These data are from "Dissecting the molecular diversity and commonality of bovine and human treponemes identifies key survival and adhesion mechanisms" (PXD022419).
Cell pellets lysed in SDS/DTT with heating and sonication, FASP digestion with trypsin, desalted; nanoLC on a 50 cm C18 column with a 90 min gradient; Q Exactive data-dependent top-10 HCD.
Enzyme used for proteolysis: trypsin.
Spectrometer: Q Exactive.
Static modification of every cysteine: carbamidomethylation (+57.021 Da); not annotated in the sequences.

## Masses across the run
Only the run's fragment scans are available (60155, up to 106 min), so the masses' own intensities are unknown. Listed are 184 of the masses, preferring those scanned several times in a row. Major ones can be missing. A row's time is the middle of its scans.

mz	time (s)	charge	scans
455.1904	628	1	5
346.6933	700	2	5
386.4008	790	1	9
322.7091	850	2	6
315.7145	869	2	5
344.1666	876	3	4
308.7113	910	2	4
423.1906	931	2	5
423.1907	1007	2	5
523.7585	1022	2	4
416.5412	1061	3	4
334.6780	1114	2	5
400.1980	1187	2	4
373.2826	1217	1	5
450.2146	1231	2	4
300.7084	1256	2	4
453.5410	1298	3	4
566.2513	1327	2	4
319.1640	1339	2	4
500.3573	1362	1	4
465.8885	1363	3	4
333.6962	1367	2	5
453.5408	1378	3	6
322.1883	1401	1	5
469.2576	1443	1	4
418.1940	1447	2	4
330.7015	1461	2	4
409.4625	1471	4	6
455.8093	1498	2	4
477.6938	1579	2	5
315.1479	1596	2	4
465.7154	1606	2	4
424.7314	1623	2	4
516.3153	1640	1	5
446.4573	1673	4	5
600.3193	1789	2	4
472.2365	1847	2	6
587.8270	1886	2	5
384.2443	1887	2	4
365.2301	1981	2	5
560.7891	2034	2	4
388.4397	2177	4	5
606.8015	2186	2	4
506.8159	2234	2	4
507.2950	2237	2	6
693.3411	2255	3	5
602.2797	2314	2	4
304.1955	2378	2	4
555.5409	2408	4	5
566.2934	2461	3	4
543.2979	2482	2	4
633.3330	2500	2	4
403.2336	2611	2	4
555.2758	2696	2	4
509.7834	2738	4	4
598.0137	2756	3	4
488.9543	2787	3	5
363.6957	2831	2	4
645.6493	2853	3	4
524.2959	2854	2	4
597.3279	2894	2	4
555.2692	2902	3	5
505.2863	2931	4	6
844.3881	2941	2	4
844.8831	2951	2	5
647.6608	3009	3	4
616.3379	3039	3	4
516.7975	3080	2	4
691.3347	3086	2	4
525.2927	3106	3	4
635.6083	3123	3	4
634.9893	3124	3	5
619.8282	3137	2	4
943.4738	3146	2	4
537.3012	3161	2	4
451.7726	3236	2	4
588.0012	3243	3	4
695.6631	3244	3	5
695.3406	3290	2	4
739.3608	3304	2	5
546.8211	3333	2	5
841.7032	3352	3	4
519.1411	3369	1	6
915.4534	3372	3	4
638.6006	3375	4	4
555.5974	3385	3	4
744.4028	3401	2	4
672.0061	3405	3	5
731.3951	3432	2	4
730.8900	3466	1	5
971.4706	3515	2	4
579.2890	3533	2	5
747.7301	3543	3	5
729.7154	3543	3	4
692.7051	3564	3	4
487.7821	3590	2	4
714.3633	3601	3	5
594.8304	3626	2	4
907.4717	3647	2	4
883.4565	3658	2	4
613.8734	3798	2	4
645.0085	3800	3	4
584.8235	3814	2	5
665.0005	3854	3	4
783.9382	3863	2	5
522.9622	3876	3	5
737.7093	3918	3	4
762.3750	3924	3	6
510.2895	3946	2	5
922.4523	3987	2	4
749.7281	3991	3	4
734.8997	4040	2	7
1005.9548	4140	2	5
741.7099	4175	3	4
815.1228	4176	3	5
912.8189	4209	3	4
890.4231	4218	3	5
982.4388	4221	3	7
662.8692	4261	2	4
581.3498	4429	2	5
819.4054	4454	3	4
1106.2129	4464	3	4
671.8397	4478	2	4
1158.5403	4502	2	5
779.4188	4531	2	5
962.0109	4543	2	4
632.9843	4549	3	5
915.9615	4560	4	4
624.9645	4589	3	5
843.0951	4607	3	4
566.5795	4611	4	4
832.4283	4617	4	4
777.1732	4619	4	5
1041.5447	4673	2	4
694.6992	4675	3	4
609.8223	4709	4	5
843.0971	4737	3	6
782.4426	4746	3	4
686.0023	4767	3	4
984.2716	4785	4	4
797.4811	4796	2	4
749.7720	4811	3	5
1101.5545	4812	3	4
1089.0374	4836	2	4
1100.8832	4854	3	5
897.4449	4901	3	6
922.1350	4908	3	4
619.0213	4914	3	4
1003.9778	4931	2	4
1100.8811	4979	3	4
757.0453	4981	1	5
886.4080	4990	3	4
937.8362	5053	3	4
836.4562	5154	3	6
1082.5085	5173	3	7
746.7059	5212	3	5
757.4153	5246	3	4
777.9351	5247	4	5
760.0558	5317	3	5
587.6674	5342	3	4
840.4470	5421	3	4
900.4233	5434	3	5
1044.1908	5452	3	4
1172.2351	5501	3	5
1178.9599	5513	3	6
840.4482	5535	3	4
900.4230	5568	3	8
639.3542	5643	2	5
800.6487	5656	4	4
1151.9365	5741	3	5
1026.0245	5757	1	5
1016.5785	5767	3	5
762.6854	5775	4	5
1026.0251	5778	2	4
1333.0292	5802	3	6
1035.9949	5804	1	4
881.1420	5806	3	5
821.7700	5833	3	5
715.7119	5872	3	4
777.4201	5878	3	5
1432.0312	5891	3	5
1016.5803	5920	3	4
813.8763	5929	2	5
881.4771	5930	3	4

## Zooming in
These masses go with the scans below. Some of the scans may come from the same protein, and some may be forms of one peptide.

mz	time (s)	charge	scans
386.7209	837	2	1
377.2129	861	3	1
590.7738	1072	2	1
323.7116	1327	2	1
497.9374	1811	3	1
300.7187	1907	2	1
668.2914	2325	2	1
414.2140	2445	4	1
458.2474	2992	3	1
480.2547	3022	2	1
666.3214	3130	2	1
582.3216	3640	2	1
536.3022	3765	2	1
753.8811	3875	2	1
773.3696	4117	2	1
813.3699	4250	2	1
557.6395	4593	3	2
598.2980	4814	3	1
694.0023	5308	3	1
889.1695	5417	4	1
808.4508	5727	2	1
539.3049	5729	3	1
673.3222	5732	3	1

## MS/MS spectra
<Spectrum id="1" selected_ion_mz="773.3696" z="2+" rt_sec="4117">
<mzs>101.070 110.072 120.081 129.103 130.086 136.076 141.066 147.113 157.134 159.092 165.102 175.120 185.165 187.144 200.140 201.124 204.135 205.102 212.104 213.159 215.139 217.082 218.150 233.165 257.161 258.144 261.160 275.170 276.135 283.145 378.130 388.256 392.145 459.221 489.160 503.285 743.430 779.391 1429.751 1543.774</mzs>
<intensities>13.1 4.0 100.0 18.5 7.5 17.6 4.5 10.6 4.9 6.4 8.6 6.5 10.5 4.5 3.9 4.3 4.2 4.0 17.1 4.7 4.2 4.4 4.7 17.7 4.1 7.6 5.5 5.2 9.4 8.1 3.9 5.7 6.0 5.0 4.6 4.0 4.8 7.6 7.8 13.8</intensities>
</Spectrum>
Call: none found

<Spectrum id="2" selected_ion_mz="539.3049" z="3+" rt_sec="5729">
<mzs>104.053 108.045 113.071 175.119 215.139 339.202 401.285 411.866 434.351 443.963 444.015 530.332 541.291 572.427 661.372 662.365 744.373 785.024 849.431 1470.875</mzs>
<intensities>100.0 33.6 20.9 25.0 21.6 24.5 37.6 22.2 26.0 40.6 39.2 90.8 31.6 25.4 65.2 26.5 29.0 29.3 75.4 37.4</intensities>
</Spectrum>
Call: TPIQTIIGMMELLR (90%)
Source protein: histidine kinase (TPHV1_170041, A0A0B7GWF6, Treponema phagedenis)
Fragment matches:
104.053: M immonium
175.119: y1
215.139: TI internal
339.202: PIQ internal
401.285: y3
530.332: y4
541.291: b5
661.372: y5
849.431: y7

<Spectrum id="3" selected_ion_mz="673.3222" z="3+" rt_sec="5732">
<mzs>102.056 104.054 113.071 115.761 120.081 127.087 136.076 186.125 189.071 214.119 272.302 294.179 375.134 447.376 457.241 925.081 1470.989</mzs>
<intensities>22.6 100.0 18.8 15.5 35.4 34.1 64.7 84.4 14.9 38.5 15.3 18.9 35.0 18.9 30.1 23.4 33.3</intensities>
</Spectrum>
Call: NVMENLEAMGMLLDYFK (60%)
Source protein: Flavodoxin-like domain-containing protein (FUT82_13170, A0A0B7GRI6, Treponema phagedenis), if the peptide is right
Fragment matches:
102.056: E immonium
104.054: M immonium
120.081: F immonium
136.076: Y immonium
186.125: a2
189.071: MG internal
214.119: b2
294.179: y2
375.134: MEN internal
457.241: y3

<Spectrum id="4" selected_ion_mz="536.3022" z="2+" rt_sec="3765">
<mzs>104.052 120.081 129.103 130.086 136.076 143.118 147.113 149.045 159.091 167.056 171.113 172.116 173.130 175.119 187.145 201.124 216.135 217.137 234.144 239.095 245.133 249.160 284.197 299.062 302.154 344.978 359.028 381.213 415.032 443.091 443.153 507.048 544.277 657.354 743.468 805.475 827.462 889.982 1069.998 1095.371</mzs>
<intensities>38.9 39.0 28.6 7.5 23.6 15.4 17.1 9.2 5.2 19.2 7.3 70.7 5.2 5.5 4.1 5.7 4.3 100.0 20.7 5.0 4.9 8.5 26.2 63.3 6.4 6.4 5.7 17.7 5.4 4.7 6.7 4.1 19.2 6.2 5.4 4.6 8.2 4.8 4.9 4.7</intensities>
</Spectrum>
Call: MIGLIYFSK (99%)
Source protein: Flavodoxin-like domain-containing protein (FUT82_13170, A0A0B7GRI6, Treponema phagedenis)
Fragment matches:
104.052: M immonium
120.081: F immonium
129.103: y1-H2O
130.086: y1-NH3
136.076: Y immonium
143.118: IG-CO internal
147.113: y1
171.113: IG internal
216.135: y2-H2O
217.137: a2
234.144: y2
245.133: b2
284.197: IGL internal
302.154: b3
381.213: y3
544.277: y4
657.354: y5
827.462: y7

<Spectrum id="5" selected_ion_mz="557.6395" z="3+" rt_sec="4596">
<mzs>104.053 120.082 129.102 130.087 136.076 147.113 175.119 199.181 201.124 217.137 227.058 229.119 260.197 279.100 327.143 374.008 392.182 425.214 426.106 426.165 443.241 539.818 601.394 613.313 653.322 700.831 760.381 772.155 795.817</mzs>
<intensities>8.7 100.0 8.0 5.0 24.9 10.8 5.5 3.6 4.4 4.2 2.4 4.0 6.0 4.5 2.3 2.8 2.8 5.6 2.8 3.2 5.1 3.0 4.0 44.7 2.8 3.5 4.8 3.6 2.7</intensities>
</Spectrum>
Call: MIRPDFFYDLLIK (98%)
Source protein: Phosphonopyruvate decarboxylase (aepY, A0AAE6M8U1, Treponema phagedenis)
Fragment matches:
104.053: M immonium
120.082: F immonium
129.102: y1-H2O
130.087: y1-NH3
136.076: Y immonium
147.113: y1
201.124: DL-CO internal
217.137: a2
229.119: DL internal
260.197: y2
279.100: YD internal
392.182: YDL internal
426.165: FYD internal
601.394: y5
613.313: b5
760.381: b6

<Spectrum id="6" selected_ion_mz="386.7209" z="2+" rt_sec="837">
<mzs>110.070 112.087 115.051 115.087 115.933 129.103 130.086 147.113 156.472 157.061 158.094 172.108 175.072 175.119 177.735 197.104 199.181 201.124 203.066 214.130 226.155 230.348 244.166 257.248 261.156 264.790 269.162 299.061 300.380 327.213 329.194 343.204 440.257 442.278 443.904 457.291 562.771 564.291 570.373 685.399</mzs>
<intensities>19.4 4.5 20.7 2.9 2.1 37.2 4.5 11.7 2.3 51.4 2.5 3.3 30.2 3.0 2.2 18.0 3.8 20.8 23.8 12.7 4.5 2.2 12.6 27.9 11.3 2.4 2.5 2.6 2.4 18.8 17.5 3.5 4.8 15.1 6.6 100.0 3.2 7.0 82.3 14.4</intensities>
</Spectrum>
Call: SDLGRPK (99%)
Source protein: Phosphonopyruvate decarboxylase (aepY, A0AAE6M8U1, Treponema phagedenis)
Fragment matches:
112.087: R-NH3 immonium
129.103: y1-H2O
130.086: y1-NH3
147.113: y1
175.072: a2
203.066: b2
214.130: GR internal
226.155: y2-H2O
244.166: y2
327.213: LGR internal
343.204: y6++
440.257: y4-NH3
457.291: y4
570.373: y5
685.399: y6

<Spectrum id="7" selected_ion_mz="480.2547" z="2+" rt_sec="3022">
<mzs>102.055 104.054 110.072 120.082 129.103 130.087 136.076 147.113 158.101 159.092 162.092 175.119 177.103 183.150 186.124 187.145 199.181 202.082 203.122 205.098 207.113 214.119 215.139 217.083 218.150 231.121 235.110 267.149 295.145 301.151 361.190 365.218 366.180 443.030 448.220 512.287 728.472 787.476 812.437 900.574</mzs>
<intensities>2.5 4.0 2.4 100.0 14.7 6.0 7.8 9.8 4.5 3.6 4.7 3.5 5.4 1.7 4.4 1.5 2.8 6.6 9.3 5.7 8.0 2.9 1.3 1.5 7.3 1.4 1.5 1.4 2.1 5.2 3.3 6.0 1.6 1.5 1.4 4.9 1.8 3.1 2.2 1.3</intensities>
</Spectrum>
Call: FSNVFFAK (99%)
Source protein: histidine kinase (TPHV1_170041, A0A0B7GWF6, Treponema phagedenis)
Fragment matches:
120.082: F immonium
129.103: y1-H2O
130.087: y1-NH3
147.113: y1
186.124: NV-CO internal
202.082: SN internal
207.113: a2
214.119: NV internal
218.150: y2
235.110: b2
267.149: FF-CO internal
295.145: FF internal
301.151: SNV internal
361.190: NVF internal
365.218: y3
366.180: FFA internal
448.220: b4
512.287: y4
812.437: y7

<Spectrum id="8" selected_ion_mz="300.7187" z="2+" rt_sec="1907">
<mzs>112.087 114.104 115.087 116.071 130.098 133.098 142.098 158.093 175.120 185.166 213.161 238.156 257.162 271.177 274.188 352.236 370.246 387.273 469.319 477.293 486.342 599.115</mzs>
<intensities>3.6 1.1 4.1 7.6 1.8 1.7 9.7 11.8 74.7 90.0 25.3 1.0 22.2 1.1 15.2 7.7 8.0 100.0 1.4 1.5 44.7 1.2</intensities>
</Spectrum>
Call: no peptide assigned

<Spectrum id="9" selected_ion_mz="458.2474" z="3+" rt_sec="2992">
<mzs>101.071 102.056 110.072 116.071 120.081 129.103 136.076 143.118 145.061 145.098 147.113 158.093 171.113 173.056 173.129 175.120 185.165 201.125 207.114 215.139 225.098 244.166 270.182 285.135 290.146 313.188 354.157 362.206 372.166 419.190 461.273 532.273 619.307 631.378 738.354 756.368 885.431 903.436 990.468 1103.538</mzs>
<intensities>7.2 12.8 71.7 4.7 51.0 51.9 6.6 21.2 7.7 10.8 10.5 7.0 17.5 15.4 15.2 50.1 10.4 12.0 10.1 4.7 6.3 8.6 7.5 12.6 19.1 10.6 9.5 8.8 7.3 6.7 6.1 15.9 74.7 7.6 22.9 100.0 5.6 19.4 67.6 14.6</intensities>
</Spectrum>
Call: LGVISFHSLEDR (99%)
Source protein: Ribosomal RNA small subunit methyltransferase H (rsmH, A0A0B7GTE9, Treponema phagedenis)
Fragment matches:
102.056: E immonium
110.072: H immonium
120.081: F immonium
143.118: a2
158.093: y1-NH3
171.113: b2
173.129: IS-CO internal
175.120: y1
201.125: IS internal
225.098: HS internal
270.182: b3
285.135: FH internal
290.146: y2
354.157: SFH-H2O internal
372.166: SFH internal
419.190: y3
532.273: y4
619.307: y5
738.354: y6-H2O
756.368: y6
885.431: y7-H2O
903.436: y7
990.468: y8

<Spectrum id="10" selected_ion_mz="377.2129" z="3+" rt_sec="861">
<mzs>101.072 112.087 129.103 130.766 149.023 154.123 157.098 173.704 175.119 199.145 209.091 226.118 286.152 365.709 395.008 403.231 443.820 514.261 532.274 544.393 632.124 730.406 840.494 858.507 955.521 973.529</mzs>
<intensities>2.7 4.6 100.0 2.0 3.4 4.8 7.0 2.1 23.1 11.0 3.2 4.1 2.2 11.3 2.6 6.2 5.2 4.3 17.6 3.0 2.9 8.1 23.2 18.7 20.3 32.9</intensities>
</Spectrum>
Call: KAAELAELER (35%)
Source protein: Ankyrin repeat-containing protein (SAMN04487977_1109, A0A1H9IKD7, Treponema bryantii), if the peptide is right
Fragment matches:
112.087: R-NH3 immonium
175.119: y1
286.152: y2-H2O
365.709: y6++
730.406: y6
955.521: b9

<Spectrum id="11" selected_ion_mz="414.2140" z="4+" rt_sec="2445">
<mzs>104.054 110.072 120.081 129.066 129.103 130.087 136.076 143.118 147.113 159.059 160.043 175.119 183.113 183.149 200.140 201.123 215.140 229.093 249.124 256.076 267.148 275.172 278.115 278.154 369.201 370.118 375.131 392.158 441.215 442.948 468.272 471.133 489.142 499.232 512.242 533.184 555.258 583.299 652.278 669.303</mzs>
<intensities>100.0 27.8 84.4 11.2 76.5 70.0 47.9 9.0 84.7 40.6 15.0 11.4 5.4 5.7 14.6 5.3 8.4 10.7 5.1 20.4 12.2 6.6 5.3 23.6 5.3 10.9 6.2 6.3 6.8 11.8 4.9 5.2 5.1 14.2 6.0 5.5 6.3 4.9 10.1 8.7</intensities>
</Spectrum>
Call: no confident match

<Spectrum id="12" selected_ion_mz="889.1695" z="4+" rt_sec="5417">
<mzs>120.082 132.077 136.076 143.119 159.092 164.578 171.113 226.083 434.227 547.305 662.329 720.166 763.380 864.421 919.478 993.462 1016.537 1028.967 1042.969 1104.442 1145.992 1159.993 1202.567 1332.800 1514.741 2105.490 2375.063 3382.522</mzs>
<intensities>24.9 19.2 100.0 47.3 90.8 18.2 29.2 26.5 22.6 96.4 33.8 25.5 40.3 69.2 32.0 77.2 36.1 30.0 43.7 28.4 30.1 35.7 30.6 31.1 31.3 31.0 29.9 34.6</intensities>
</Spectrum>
Call: unassigned

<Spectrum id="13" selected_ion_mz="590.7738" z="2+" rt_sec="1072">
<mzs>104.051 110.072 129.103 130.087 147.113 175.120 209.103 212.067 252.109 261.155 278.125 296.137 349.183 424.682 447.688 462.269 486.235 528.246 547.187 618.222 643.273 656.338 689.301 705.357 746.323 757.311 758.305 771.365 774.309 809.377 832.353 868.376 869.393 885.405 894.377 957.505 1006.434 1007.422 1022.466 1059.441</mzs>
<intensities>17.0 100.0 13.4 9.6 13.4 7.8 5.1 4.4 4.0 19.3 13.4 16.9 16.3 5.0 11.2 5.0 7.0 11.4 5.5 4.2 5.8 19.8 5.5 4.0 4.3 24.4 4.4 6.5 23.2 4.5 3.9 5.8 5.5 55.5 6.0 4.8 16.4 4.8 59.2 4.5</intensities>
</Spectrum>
Call: no peptide assigned

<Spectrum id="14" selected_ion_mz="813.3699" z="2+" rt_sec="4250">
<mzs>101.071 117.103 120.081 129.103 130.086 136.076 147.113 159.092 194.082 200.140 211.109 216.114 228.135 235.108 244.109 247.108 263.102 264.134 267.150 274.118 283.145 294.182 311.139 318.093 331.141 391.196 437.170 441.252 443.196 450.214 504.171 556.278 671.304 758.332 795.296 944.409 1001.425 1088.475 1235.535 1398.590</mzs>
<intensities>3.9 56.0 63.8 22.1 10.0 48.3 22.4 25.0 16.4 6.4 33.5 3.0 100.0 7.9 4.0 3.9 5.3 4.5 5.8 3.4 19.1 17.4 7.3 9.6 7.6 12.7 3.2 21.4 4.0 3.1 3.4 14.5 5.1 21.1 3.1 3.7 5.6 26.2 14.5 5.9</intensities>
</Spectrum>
Call: VQYFSGWSDDFFK (99%)
Source protein: Ribosomal RNA small subunit methyltransferase H (rsmH, A0A0B7GTE9, Treponema phagedenis)
Fragment matches:
101.071: Q immonium
120.081: F immonium
129.103: y1-H2O
130.086: y1-NH3
136.076: Y immonium
147.113: y1
159.092: W immonium
200.140: a2
211.109: b2-NH3
216.114: GW-CO internal
228.135: b2
235.108: FS internal
244.109: GW internal
263.102: DF internal
274.118: WS internal
283.145: YF-CO internal
294.182: y2
311.139: YF internal
318.093: SDD internal
331.141: SGW internal
391.196: b3
441.252: y3
504.171: WSDD internal
556.278: y4
671.304: y5
758.332: y6
944.409: y7
1001.425: y8
1088.475: y9
1235.535: y10
1398.590: y11

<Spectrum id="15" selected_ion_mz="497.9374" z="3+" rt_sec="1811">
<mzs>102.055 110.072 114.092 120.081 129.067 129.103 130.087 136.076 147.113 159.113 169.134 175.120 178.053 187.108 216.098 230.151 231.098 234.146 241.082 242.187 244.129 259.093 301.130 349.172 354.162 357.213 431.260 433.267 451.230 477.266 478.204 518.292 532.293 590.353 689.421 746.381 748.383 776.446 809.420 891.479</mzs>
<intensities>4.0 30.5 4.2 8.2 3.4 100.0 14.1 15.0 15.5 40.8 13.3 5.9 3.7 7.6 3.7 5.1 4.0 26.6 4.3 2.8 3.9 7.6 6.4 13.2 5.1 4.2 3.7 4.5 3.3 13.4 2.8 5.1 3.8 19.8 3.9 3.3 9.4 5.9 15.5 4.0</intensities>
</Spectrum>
Call: TKEELDSVLKDSK (99%)
Source protein: Phosphonopyruvate decarboxylase (aepY, A0AAE6M8U1, Treponema phagedenis)
Fragment matches:
102.055: E immonium
129.103: y1-H2O
130.087: y1-NH3
147.113: y1
230.151: b2
234.146: y2
349.172: y3
357.213: LKD internal
477.266: y4
590.353: y5
689.421: y6
776.446: y7
891.479: y8

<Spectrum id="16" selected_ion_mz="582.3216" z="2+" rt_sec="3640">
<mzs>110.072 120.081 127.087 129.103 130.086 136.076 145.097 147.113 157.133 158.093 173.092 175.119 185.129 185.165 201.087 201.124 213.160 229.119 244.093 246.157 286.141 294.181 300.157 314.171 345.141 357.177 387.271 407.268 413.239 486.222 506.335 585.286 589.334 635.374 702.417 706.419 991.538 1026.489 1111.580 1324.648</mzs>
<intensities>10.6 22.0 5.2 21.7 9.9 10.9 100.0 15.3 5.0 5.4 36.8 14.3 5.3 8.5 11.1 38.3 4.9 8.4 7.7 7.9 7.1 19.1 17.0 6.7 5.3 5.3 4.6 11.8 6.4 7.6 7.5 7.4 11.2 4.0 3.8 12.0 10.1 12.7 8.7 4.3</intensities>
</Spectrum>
Call: TAGDLAEVIFK (99%)
Source protein: Ribosomal RNA small subunit methyltransferase H (rsmH, A0A0B7GTE9, Treponema phagedenis)
Fragment matches:
120.081: F immonium
129.103: y1-H2O
130.086: y1-NH3
145.097: a2
147.113: y1
157.133: LA-CO internal
173.092: b2
185.129: LA internal
185.165: VI-CO internal
201.087: AE internal
201.124: DL-CO internal
213.160: VI internal
229.119: DL internal
244.093: AGD internal
286.141: GDL internal
294.181: y2
300.157: DLA internal
314.171: LAE internal
345.141: b4
357.177: AGDL internal
407.268: y3
413.239: LAEV internal
506.335: y4
635.374: y5
706.419: y6
991.538: y9

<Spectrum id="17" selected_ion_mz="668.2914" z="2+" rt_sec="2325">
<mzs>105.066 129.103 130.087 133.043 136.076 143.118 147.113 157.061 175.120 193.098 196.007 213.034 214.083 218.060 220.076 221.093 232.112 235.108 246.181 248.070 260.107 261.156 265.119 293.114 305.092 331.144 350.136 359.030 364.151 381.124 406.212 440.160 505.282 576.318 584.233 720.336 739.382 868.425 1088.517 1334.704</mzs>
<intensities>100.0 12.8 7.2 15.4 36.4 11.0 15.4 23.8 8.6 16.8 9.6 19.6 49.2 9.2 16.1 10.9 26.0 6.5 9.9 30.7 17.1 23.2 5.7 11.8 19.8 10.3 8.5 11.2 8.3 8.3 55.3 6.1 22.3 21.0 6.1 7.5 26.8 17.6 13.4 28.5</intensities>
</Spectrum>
Call: SCGYEYAVCVK (99%)
Source protein: Phosphonopyruvate decarboxylase (aepY, A0AAE6M8U1, Treponema phagedenis)
Fragment matches:
129.103: y1-H2O
130.087: y1-NH3
133.043: C(cam) immonium
136.076: Y immonium
147.113: y1
220.076: a2
246.181: y2
248.070: b2
305.092: b3
331.144: AVC internal
350.136: GYE internal
364.151: EYA internal
381.124: CGY internal
406.212: y3
505.282: y4
576.318: y5
739.382: y6
868.425: y7
1088.517: y9

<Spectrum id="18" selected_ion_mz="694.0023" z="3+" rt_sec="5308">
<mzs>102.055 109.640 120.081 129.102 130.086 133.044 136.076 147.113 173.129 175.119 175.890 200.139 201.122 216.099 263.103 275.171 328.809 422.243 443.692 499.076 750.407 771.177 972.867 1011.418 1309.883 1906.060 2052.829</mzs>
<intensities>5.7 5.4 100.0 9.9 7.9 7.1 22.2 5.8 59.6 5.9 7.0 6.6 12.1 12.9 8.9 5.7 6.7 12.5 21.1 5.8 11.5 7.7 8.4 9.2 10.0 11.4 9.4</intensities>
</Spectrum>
Call: SIFDFFNECGITNIFQK (90%)
Source protein: histidine kinase (TPHV1_170041, A0A0B7GWF6, Treponema phagedenis)
Fragment matches:
102.055: E immonium
120.081: F immonium
129.102: y1-H2O
130.086: y1-NH3
133.044: C(cam) immonium
147.113: y1
173.129: a2
201.122: b2
216.099: TN internal
263.103: FD internal
275.171: y2
422.243: y3
750.407: y6

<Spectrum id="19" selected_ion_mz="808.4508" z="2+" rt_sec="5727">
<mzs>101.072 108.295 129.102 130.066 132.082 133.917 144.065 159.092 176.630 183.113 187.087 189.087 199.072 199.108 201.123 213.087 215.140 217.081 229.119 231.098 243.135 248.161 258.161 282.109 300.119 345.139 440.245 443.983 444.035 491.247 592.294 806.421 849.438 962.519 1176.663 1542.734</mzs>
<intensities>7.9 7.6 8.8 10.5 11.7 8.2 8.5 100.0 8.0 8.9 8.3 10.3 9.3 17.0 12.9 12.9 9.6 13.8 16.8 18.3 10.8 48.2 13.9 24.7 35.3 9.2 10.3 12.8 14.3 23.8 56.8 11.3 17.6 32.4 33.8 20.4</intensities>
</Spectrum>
Call: TPIQTIIGMMELLR (90%)
Source protein: histidine kinase (TPHV1_170041, A0A0B7GWF6, Treponema phagedenis)
Fragment matches:
101.072: Q immonium
199.108: b2
440.245: b4
849.438: y7
962.519: y8
1176.663: y10

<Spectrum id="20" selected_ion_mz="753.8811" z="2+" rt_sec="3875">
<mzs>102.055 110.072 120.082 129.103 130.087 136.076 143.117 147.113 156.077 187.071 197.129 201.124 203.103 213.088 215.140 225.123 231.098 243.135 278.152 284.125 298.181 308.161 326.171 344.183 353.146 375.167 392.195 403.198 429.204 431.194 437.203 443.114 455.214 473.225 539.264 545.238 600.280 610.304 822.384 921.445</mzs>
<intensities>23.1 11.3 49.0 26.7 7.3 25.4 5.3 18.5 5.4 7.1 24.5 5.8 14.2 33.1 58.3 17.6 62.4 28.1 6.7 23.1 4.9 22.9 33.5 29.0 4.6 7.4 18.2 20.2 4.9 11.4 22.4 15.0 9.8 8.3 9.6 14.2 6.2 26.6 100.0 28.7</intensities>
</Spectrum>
Call: ELTELVPDAFNMK (99%)
Source protein: Nitroreductase family protein (FUT82_08400, A0A0B7H142, Treponema phagedenis)
Fragment matches:
102.055: a1
120.082: F immonium
129.103: y1-H2O
130.087: y1-NH3
147.113: y1
187.071: DA internal
197.129: VP internal
203.103: TE-CO internal
213.088: PD internal
215.140: a2
225.123: b2-H2O
231.098: TE internal
243.135: b2
278.152: y2
284.125: PDA internal
326.171: b3-H2O
344.183: b3
375.167: y3-NH3
392.195: y3
431.194: PDAF internal
455.214: b4-H2O
473.225: b4
539.264: y4
545.238: PDAFN internal
610.304: y5
822.384: y7
921.445: y8

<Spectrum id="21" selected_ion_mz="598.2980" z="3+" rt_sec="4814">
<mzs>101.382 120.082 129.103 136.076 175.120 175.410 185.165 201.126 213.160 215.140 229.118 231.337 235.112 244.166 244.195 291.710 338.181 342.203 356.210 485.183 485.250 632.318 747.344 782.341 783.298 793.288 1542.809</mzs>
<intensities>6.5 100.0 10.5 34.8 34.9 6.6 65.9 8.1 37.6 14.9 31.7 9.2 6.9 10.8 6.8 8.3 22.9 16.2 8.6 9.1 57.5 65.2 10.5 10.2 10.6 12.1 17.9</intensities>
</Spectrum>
Call: unidentified

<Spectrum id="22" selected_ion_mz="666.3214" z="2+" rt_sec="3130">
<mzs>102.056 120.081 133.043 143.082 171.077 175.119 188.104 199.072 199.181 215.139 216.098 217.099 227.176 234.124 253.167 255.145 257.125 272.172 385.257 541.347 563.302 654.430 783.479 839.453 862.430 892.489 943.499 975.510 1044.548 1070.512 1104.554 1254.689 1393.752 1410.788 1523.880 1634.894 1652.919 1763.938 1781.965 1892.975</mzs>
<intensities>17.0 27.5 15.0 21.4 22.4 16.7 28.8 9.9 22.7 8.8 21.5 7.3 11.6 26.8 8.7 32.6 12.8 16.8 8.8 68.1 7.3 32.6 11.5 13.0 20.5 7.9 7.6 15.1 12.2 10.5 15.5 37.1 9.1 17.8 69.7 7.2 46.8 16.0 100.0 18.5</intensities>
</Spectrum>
Call: NFCAYLTDTVK (90%)
Source protein: Phosphonopyruvate decarboxylase (aepY, A0AAE6M8U1, Treponema phagedenis)
Fragment matches:
120.081: F immonium
133.043: C(cam) immonium
234.124: a2
563.302: y5
839.453: y7
892.489: y8-H2O
1070.512: y9

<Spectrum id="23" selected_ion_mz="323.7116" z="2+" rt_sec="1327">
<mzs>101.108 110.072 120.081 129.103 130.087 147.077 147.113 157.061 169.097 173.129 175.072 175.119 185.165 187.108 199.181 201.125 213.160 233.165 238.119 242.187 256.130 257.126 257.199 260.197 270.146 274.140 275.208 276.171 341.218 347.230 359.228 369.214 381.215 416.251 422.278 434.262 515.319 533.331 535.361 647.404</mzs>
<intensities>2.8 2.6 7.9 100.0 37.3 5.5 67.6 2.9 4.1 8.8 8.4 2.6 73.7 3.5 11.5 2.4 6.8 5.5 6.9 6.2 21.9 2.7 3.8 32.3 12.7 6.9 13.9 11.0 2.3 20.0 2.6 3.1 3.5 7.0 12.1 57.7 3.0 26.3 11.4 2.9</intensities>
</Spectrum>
Call: no peptide assigned

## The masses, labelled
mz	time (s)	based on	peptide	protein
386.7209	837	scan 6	SDLGRPK	aepY
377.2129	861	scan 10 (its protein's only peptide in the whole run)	KAAELAELER (only a guess)	Ankyrin repeat-containing protein (A0A1H9IKD7), if the peptide is right (rests on one peptide)
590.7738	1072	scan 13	unknown	-
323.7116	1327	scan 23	unknown	-
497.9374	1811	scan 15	TKEELDSVLKDSK	aepY
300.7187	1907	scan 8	unknown	-
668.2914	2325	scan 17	SCGYEYAVCVK	aepY
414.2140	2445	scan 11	unknown	-
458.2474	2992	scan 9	LGVISFHSLEDR	rsmH
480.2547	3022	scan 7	FSNVFFAK	histidine kinase (A0A0B7GWF6)
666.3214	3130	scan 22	NFCAYLTDTVK	aepY
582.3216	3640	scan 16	TAGDLAEVIFK	rsmH
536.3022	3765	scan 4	MIGLIYFSK	Flavodoxin-like domain-containing protein (A0A0B7GRI6)
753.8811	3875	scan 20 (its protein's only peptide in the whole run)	ELTELVPDAFNMK	Nitroreductase family protein (A0A0B7H142) (rests on one peptide)
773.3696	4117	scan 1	unknown	-
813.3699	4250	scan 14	VQYFSGWSDDFFK	rsmH
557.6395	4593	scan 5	MIRPDFFYDLLIK	aepY
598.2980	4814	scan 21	unknown	-
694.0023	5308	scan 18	SIFDFFNECGITNIFQK	histidine kinase (A0A0B7GWF6)
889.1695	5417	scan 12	unknown	-
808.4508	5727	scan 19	TPIQTIIGMMELLR	histidine kinase (A0A0B7GWF6)
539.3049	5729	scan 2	TPIQTIIGMMELLR	histidine kinase (A0A0B7GWF6)
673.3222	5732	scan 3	NVMENLEAMGMLLDYFK (uncertain)	Flavodoxin-like domain-containing protein (A0A0B7GRI6), if the peptide is right

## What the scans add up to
- Scans 2, 7, 18 and 19: 3 peptides of histidine kinase (TPHV1_170041, A0A0B7GWF6, Treponema phagedenis). These scans cover residues 52-68, 145-158 and 403-410 of its 651 residues.
- Scans 5, 6, 15, 17 and 22: 5 peptides of Phosphonopyruvate decarboxylase (aepY, A0AAE6M8U1, Treponema phagedenis). These scans cover residues 1-13, 29-39, 312-335 and 353-359 of its 378 residues.
- Scans 9, 14 and 16: 3 peptides of Ribosomal RNA small subunit methyltransferase H (rsmH, A0A0B7GTE9, Treponema phagedenis). These scans cover residues 73-85, 178-188 and 237-248 of its 317 residues.